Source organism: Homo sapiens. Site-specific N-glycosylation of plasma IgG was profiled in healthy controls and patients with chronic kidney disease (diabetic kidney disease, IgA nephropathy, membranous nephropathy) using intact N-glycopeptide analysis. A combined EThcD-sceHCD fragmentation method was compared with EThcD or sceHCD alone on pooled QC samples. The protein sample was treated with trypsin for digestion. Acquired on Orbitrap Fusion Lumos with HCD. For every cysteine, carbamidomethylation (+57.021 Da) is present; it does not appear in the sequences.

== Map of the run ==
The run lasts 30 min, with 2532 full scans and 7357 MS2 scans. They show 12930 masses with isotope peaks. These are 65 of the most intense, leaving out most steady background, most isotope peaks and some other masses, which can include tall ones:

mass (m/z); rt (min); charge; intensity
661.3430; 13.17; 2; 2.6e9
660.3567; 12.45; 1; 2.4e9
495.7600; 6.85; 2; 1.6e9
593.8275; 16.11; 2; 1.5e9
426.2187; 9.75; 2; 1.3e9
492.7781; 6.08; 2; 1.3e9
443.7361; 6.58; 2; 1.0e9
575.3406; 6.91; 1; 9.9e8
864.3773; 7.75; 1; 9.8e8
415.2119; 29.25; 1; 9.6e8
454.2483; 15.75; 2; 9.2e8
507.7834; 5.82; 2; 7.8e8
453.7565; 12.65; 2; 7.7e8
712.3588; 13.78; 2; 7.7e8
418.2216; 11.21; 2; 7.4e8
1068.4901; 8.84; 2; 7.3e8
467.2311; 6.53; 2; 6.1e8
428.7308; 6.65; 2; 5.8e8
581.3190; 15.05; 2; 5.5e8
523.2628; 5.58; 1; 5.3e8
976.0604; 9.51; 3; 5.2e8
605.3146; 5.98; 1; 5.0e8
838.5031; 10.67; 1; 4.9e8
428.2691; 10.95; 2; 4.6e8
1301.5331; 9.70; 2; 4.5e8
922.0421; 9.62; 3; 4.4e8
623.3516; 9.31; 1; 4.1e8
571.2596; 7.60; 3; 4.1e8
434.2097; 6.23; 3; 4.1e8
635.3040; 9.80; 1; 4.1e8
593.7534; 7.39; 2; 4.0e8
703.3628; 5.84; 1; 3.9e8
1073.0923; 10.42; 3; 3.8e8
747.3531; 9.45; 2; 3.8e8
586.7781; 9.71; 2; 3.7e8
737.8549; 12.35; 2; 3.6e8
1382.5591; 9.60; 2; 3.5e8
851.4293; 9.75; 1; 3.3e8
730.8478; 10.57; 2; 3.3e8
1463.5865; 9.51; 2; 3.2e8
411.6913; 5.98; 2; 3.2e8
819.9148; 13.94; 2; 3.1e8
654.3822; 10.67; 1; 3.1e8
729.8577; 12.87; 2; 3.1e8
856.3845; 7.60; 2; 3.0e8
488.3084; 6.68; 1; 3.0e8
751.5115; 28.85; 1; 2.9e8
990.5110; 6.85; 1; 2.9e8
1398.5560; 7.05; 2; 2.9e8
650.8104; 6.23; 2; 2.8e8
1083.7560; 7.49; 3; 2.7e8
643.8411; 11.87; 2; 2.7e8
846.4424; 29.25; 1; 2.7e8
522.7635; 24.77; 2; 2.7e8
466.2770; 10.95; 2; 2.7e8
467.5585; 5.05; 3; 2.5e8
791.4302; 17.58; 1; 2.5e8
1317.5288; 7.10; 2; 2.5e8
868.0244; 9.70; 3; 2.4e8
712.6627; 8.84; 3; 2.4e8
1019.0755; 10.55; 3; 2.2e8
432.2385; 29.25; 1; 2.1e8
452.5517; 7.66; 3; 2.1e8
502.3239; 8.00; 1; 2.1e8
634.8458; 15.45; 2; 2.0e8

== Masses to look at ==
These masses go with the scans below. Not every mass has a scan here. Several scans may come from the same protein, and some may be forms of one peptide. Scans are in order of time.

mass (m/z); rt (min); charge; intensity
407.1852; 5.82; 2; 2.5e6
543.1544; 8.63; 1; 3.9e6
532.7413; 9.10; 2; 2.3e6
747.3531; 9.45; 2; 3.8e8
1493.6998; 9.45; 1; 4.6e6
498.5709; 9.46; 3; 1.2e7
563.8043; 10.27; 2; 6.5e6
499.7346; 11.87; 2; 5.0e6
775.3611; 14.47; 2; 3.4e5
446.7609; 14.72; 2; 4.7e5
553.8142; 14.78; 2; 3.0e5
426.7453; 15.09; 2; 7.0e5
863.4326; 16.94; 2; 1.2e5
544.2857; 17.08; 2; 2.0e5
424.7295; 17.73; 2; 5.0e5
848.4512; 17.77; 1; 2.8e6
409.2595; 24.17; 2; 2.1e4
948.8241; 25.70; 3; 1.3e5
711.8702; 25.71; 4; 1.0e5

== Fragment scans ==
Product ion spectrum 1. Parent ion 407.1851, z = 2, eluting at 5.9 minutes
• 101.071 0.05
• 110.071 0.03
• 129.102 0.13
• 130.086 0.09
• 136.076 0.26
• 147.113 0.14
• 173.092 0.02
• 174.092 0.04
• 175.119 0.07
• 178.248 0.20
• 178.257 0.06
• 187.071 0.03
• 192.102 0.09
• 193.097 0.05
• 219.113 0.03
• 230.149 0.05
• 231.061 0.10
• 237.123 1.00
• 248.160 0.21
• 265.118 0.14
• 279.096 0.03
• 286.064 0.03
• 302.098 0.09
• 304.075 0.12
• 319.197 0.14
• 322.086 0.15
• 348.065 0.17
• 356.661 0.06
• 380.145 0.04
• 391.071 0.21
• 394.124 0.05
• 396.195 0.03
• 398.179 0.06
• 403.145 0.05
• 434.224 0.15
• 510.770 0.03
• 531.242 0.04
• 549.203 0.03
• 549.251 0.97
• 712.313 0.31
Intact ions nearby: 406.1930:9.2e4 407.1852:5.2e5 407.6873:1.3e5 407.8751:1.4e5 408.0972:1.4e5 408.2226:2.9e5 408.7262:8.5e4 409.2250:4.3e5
Assignment: TYDDATK
Estimated probability: 99%
Fragment annotation: 129.102 [y1-H2O], 130.086 [y1-NH3], 136.076 [imm(Y)], 147.113 [y1], 173.092 [AT internal], 187.071 [DA internal], 230.149 [y2-H2O], 231.061 [DD internal], 237.123 [a2], 248.160 [y2], 265.118 [b2], 279.096 [YD internal], 302.098 [DDA internal], 319.197 [y3], 356.661 [y6^2+], 380.145 [b3], 394.124 [YDD internal], 398.179 [precursor-H2O^2+], 403.145 [DDAT internal], 434.224 [y4], 531.242 [y5-H2O], 549.251 [y5], 712.313 [y6]

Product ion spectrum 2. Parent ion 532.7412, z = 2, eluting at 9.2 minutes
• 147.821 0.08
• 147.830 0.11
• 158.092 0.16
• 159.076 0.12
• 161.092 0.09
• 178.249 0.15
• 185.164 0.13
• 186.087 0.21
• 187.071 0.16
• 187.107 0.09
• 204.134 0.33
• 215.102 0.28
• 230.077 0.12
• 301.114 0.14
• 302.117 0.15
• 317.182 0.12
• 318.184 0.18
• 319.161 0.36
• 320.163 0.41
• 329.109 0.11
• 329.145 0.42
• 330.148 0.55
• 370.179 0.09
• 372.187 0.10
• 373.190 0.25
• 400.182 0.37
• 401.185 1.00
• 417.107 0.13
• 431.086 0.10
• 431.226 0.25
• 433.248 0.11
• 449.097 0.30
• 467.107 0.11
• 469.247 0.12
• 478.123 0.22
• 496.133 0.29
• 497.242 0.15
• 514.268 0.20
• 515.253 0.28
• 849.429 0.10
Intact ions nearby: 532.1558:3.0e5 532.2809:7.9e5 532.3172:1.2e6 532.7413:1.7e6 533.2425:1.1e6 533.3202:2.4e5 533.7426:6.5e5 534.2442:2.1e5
Assignment: GETTTEAVDAA
Estimated probability: 40%
Fragment annotation: 159.076 [a2], 161.092 [y2], 187.071 [b2]

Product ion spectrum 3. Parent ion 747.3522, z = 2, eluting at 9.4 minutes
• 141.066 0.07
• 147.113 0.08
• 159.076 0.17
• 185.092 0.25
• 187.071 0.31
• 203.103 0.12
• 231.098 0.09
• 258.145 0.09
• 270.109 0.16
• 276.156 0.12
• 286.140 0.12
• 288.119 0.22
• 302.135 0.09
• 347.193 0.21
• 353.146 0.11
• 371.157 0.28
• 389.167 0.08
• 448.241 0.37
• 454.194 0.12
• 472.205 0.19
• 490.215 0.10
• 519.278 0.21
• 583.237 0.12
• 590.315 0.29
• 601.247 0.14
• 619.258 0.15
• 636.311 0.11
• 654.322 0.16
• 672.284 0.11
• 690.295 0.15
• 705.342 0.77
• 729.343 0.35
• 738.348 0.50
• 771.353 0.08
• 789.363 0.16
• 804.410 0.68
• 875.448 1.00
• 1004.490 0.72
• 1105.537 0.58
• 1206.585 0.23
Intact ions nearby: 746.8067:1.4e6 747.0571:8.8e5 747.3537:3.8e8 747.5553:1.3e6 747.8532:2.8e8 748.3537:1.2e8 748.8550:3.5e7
Assignment: GETTTEAVDAATAEK
Estimated probability: 99%
Fragment annotation: 147.113 [y1], 159.076 [a2], 185.092 [TT-H2O internal], 187.071 [b2], 203.103 [TT internal], 231.098 [ET internal], 258.145 [y2-H2O], 270.109 [b3-H2O], 276.156 [y2], 286.140 [AVD internal], 288.119 [b3], 302.135 [TEA internal], 347.193 [y3], 371.157 [b4-H2O], 389.167 [b4], 448.241 [y4], 472.205 [b5-H2O], 490.215 [b5], 519.278 [y5], 590.315 [y6], 601.247 [b6-H2O], 619.258 [b6], 654.322 [y13^2+], 672.284 [b7-H2O], 690.295 [b7], 705.342 [y7], 738.348 [precursor-H2O^2+], 771.353 [b8-H2O], 789.363 [b8], 804.410 [y8], 875.448 [y9], 1004.490 [y10], 1105.537 [y11], 1206.585 [y12]

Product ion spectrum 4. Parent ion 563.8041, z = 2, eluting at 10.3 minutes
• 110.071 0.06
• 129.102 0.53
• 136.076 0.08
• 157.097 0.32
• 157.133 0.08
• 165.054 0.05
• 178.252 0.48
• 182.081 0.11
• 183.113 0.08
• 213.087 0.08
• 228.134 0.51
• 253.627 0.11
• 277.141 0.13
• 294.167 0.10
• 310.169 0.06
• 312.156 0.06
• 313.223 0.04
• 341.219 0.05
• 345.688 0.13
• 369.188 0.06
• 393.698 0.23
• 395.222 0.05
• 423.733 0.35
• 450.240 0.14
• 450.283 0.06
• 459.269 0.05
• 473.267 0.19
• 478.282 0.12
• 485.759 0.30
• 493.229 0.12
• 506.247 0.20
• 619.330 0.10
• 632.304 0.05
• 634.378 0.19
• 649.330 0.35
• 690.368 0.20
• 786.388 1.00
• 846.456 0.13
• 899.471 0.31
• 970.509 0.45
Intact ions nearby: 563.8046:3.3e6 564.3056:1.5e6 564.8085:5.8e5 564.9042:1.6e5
Assignment: GVALHRPDVY
Estimated probability: 99%
Fragment annotation: 110.071 [imm(H)], 129.102 [a2], 136.076 [imm(Y)], 157.097 [b2], 182.081 [y1], 213.087 [PD internal], 228.134 [b3], 294.167 [HR internal], 312.156 [PDV internal], 313.223 [a4], 341.219 [b4], 369.188 [RPD internal], 393.698 [y6^2+], 423.733 [b8^2+], 450.240 [y7^2+], 450.283 [a5], 473.267 [b9^2+], 478.282 [b5], 485.759 [y8^2+], 493.229 [y4], 506.247 [HRPD internal], 632.304 [y5-NH3], 634.378 [b6], 649.330 [y5], 786.388 [y6], 846.456 [b8], 899.471 [y7], 970.509 [y8]

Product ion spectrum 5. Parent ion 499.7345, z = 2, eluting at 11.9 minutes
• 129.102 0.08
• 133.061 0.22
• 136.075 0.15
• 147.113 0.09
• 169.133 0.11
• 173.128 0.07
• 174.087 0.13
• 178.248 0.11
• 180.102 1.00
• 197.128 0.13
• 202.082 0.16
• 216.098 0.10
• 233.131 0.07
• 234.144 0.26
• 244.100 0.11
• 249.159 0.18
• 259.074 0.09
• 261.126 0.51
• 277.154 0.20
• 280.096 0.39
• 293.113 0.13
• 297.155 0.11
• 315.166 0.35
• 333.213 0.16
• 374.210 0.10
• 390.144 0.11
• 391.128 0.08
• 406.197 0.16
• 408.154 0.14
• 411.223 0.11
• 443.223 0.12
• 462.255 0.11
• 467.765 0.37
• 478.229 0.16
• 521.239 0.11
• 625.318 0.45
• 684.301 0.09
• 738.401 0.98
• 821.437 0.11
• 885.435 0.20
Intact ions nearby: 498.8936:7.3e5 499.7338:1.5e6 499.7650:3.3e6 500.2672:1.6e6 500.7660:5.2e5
Assignment: NSLYLQM[Oxidation]N
Estimated probability: 99%
Fragment annotation: 133.061 [y1], 136.075 [imm(Y)], 174.087 [a2], 202.082 [b2], 216.098 [y2-CH4SO], 280.096 [y2], 297.155 [b3-H2O], 315.166 [b3], 390.144 [y3-H2O], 391.128 [y3-NH3], 408.154 [y3], 478.229 [b4], 521.239 [y4], 684.301 [y5]

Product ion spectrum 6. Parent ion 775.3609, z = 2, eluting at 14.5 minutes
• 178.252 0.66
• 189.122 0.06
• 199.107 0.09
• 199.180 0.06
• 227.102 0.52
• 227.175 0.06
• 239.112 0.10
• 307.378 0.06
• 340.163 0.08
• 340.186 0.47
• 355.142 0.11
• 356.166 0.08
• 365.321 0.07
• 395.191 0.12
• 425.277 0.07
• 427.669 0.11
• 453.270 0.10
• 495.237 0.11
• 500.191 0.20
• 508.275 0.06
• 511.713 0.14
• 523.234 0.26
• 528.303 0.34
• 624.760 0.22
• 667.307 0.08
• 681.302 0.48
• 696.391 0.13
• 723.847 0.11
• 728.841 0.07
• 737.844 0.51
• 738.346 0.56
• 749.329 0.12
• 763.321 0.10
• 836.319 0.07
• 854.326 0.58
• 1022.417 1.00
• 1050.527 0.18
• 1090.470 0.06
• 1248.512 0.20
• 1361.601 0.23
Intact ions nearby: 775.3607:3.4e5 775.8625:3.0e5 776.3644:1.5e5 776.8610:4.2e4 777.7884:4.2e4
Assignment: THTCPPCPAPELLG
Estimated probability: 99%
Fragment annotation: 189.122 [y2], 199.107 [PE-CO internal], 199.180 [LL-CO internal], 227.102 [PE internal], 227.175 [LL internal], 239.112 [b2], 340.163 [b3], 340.186 [PEL internal], 355.142 [CPP internal], 395.191 [PAPE internal], 427.669 [b7^2+], 453.270 [PELL internal], 500.191 [b4], 508.275 [PAPEL internal], 511.713 [b9^2+], 523.234 [PPCPA internal], 528.303 [y5], 624.760 [b11^2+], 681.302 [b12^2+], 696.391 [y7], 728.841 [b13-H2O^2+], 737.844 [b13^2+], 738.346 [b13^2+ M+1], 836.319 [b7-H2O], 854.326 [b7], 1022.417 [b9], 1050.527 [y10], 1248.512 [b11], 1361.601 [b12]

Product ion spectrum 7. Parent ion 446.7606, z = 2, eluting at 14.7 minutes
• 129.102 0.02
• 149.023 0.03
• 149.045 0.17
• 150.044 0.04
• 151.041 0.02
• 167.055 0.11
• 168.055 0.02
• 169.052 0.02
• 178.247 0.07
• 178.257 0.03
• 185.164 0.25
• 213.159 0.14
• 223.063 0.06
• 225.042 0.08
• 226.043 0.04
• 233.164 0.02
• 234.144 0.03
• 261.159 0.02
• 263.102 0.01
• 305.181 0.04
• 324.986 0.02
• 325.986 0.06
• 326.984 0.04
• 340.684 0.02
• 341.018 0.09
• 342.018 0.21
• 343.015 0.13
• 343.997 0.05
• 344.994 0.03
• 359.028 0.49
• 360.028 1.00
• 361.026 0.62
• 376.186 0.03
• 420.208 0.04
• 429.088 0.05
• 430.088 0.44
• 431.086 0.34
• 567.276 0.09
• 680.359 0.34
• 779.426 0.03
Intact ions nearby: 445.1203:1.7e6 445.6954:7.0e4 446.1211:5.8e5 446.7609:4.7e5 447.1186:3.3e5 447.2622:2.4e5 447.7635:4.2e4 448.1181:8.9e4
Assignment: IFLVDASK
Estimated probability: 85%
Fragment annotation: 129.102 [y1-H2O], 233.164 [a2], 234.144 [y2], 261.159 [b2], 305.181 [y3], 420.208 [y4], 779.426 [y7]

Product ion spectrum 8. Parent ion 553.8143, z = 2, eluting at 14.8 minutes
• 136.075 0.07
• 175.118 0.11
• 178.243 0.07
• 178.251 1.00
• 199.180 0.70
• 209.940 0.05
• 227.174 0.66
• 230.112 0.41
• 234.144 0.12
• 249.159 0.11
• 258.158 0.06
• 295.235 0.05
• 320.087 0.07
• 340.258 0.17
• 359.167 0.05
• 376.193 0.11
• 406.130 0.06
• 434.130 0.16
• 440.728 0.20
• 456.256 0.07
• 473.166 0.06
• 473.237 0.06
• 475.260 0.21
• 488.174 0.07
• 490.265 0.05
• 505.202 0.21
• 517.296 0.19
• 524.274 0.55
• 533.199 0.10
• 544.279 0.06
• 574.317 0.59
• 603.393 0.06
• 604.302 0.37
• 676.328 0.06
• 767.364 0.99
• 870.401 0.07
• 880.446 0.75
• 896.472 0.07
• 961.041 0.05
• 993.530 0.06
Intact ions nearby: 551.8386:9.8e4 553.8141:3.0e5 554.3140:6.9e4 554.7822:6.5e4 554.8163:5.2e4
Assignment: LLIYEVSNR
Estimated probability: 99%
Fragment annotation: 136.075 [imm(Y)], 175.118 [y1], 199.180 [a2], 227.174 [b2], 340.258 [b3], 359.167 [y3-NH3], 376.193 [y3], 440.728 [y7^2+], 475.260 [y4], 604.302 [y5], 767.364 [y6], 880.446 [y7], 993.530 [y8]

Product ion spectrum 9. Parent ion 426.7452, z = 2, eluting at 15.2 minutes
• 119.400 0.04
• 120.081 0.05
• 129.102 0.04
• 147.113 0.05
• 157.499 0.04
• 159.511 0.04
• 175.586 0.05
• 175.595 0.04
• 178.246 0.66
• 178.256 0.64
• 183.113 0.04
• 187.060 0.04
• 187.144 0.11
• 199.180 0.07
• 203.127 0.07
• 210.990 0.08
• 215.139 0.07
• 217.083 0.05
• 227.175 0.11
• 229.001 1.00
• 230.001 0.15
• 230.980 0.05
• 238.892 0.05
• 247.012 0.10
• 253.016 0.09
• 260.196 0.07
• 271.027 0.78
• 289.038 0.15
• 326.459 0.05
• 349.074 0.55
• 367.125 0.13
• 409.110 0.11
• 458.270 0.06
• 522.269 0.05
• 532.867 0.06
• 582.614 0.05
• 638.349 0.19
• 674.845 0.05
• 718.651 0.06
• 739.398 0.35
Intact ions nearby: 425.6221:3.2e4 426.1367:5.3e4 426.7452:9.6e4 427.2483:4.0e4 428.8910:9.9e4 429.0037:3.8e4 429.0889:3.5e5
Assignment: LTSQYIK
Estimated probability: 45%
Fragment annotation: 129.102 [y1-H2O], 147.113 [y1], 187.144 [a2], 215.139 [b2], 260.196 [y2], 638.349 [y5], 739.398 [y6]

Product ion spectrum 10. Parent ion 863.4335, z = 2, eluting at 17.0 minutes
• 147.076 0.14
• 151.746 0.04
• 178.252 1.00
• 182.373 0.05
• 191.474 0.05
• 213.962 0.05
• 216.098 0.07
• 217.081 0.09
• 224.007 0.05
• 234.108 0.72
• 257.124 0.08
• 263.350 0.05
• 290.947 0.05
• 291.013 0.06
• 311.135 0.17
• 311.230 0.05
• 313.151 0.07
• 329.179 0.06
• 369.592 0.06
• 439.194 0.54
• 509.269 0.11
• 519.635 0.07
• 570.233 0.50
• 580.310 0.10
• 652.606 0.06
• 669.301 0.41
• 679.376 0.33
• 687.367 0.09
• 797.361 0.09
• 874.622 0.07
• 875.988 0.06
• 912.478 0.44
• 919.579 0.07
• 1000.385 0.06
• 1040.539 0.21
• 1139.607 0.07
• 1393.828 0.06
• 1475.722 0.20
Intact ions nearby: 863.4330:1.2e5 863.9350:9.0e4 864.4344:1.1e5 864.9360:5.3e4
Assignment: QAQQMVQPQSPVAVSQ
Estimated probability: 90%
Fragment annotation: 147.076 [y1], 216.098 [y2-H2O], 217.081 [y2-NH3], 234.108 [y2], 257.124 [QQ internal], 311.135 [b3-NH3], 313.151 [PQS internal], 439.194 [b4-NH3], 509.269 [PQSPV internal], 570.233 [b5-NH3], 580.310 [PQSPVA internal], 669.301 [b6-NH3], 687.367 [y7], 797.361 [b7-NH3], 912.478 [y9], 1040.539 [y10], 1139.607 [y11], 1475.722 [b14-NH3]

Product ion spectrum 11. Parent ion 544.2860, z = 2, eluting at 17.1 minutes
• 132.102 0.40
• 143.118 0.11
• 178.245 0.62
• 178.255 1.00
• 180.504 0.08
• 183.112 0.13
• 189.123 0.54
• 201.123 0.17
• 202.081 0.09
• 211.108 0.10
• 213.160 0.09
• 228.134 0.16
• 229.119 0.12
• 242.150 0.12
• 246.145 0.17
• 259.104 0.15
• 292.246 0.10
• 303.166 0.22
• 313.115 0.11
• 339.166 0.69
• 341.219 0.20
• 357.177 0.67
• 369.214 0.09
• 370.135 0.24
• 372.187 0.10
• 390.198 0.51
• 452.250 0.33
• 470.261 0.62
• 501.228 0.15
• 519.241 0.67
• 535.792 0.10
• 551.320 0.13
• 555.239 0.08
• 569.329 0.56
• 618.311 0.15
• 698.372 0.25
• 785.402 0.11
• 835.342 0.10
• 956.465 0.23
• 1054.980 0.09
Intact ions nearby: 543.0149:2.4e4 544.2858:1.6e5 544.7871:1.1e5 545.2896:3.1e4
Assignment: QLVESDINGL
Estimated probability: 99%
Fragment annotation: 132.102 [y1], 189.123 [y2], 242.150 [b2], 303.166 [y3], 341.219 [b3], 452.250 [b4-H2O], 470.261 [b4], 618.311 [y6], 785.402 [b7], 956.465 [b9]

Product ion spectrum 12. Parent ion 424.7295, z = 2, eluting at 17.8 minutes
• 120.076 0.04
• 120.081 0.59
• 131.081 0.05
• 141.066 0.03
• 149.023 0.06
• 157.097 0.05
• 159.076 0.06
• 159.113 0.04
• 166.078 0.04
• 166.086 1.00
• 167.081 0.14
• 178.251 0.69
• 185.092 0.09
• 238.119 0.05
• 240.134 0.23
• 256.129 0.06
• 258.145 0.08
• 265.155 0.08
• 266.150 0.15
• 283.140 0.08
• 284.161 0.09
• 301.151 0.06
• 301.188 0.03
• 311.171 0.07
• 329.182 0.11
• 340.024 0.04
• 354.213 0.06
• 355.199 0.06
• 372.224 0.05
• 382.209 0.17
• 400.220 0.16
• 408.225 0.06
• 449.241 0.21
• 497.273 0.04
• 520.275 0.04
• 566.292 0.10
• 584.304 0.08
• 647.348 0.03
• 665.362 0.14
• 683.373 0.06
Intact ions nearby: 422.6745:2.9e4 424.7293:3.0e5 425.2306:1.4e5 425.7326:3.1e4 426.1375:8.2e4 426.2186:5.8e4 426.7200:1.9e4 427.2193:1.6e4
Assignment: GTVAAPSVF
Estimated probability: 99%
Fragment annotation: 120.081 [imm(F)], 131.081 [a2], 141.066 [b2-H2O], 157.097 [PS-CO internal], 159.076 [b2], 166.086 [y1], 167.081 [PS-H2O internal], 185.092 [PS internal], 238.119 [APS-H2O internal], 240.134 [b3-H2O], 256.129 [APS internal], 258.145 [b3], 265.155 [y2], 266.150 [PSV-H2O internal], 284.161 [PSV internal], 301.188 [a4], 311.171 [b4-H2O], 329.182 [b4], 355.199 [APSV internal], 372.224 [a5], 382.209 [b5-H2O], 400.220 [b5], 449.241 [y4], 497.273 [b6], 520.275 [y5], 566.292 [b7-H2O], 584.304 [b7], 665.362 [b8-H2O], 683.373 [b8]

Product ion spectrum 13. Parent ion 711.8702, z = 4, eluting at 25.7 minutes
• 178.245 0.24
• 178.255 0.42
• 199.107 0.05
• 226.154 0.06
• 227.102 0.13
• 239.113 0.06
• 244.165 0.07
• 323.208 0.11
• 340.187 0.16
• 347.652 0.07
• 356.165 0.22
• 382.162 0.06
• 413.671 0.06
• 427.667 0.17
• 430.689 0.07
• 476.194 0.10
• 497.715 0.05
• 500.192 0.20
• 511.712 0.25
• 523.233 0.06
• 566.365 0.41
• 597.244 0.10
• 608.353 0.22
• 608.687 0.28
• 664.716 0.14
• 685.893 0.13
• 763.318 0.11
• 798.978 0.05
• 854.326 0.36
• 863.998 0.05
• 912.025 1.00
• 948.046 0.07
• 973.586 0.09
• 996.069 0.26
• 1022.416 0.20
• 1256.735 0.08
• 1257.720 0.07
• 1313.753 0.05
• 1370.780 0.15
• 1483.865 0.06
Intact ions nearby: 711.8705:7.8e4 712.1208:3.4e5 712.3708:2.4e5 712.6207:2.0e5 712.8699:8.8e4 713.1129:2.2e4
Relative to scan 6, this peptide measures about 1294.74 Da heavier. Shared peaks include that scan's b2, b4, b7, b7^2+, b9 and b9^2+. Moved by the same mass: scan 6's y2 to 1483.865 (y14 here).
Assignment: THTCPPCPAPELLGGPSVFLFPPKPK
Estimated probability: 99%
Fragment annotation: 199.107 [PE-CO internal], 226.154 [y2-H2O], 227.102 [PE internal], 239.113 [b2], 244.165 [y2], 323.208 [PPK internal], 340.187 [PEL internal], 347.652 [b6^2+], 427.667 [b7^2+], 476.194 [b8^2+], 500.192 [b4], 511.712 [b9^2+], 523.233 [PPCPA internal], 566.365 [y5], 597.244 [b5], 608.353 [y17^3+], 608.687 [y17^3+ M+1], 685.893 [y13^2+], 798.978 [y15^2+], 854.326 [b7], 912.025 [y17^2+], 973.586 [y8], 996.069 [y19^2+], 1022.416 [b9], 1256.735 [y11], 1313.753 [y12], 1370.780 [y13], 1483.865 [y14]

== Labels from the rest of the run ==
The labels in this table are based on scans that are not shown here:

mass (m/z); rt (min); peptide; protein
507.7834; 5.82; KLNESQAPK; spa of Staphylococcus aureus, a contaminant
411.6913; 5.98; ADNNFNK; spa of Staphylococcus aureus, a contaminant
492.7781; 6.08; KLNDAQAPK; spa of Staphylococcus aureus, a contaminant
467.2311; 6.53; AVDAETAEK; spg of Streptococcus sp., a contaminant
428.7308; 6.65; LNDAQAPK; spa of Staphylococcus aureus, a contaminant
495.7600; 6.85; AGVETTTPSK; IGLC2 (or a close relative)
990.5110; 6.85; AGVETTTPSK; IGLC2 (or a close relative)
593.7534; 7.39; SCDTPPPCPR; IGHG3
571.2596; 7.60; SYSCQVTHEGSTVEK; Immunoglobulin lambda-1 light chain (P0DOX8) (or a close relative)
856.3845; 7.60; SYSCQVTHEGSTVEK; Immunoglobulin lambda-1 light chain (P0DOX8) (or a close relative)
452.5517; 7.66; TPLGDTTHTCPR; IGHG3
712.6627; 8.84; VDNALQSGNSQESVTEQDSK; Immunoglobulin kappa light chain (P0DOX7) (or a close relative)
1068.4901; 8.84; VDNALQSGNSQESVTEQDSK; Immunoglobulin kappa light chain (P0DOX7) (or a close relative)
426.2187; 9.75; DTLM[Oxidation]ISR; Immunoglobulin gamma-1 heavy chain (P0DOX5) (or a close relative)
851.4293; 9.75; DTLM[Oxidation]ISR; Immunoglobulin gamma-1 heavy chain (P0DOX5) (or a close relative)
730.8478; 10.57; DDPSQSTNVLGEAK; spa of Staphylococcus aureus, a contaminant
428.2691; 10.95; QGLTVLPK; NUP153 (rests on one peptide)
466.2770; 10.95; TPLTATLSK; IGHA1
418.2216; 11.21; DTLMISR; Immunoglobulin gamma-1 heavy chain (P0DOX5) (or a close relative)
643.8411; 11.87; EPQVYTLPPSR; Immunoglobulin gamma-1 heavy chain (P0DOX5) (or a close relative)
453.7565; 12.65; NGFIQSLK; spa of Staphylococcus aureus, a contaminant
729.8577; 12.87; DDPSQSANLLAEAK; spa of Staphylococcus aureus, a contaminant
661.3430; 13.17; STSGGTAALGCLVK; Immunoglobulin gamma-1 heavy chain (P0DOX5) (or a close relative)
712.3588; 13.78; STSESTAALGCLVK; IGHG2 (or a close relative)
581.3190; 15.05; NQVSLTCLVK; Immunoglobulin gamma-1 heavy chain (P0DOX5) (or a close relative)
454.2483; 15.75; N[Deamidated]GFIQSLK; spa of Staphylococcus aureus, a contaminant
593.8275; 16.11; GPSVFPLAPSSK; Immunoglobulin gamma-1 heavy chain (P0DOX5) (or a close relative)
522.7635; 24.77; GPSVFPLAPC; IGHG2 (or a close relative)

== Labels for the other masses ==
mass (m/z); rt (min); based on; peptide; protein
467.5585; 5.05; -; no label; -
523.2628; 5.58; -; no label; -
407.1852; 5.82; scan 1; TYDDATK; spg of Streptococcus sp., a contaminant
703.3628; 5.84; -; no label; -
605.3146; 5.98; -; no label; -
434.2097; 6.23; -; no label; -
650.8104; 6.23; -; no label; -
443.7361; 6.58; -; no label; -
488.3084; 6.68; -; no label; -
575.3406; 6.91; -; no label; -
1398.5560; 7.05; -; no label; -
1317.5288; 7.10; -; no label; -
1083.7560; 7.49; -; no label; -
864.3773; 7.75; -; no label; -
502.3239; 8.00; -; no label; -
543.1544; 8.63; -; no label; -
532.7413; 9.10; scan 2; GETTTEAVDAA (only a guess); spg of Streptococcus sp., a contaminant, if the peptide is right
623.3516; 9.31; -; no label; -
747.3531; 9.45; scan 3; GETTTEAVDAATAEK; spg of Streptococcus sp., a contaminant
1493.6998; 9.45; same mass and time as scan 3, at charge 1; GETTTEAVDAATAEK; spg of Streptococcus sp., a contaminant
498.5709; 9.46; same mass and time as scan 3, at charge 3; GETTTEAVDAATAEK; spg of Streptococcus sp., a contaminant
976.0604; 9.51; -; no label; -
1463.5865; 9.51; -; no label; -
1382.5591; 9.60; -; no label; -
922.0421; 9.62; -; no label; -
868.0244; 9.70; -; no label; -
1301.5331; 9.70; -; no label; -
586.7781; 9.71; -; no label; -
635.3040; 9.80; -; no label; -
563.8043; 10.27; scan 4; GVALHRPDVY; IGHM (or a close relative)
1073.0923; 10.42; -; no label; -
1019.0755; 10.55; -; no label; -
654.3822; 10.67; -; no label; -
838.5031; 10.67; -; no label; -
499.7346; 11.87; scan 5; NSLYLQM[Oxidation]N; IGHV3-7 (or a close relative)
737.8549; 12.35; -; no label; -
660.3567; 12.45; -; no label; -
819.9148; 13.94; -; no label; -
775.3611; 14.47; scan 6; THTCPPCPAPELLG; Immunoglobulin gamma-1 heavy chain (P0DOX5) (or a close relative)
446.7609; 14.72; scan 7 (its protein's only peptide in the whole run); IFLVDASK; XRCC6 (rests on one peptide)
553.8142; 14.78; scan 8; LLIYEVSNR; IGKV2D-29 (or a close relative)
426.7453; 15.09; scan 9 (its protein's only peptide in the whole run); LTSQYIK (only a guess); PLEC, if the peptide is right (rests on one peptide)
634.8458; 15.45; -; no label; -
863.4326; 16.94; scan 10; QAQQMVQPQSPVAVSQ; FN1
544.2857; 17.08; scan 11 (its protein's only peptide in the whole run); QLVESDINGL; KRT31 (or a close relative) (rests on one peptide)
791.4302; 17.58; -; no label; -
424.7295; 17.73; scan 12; GTVAAPSVF; Immunoglobulin kappa light chain (P0DOX7)
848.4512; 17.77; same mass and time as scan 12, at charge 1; GTVAAPSVF; Immunoglobulin kappa light chain (P0DOX7)
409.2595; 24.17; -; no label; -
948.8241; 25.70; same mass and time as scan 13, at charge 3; THTCPPCPAPELLGGPSVFLFPPKPK; Immunoglobulin gamma-1 heavy chain (P0DOX5) (or a close relative)
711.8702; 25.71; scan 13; THTCPPCPAPELLGGPSVFLFPPKPK; Immunoglobulin gamma-1 heavy chain (P0DOX5) (or a close relative)
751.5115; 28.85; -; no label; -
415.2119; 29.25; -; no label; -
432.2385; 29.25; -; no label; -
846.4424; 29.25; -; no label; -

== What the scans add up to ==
- Scans 1 and 3: 2 peptides of Immunoglobulin G-binding protein G (spg, P06654, Streptococcus sp.), a common contaminant. These scans cover residues 240-254 and 270-276 of its 448 residues. Scan 2 may belong here too.
- Scans 6 and 13: 2 peptides of Immunoglobulin gamma-1 heavy chain (P0DOX5). These scans cover residues 225-250 of its 449 residues. Each could also come from a close relative.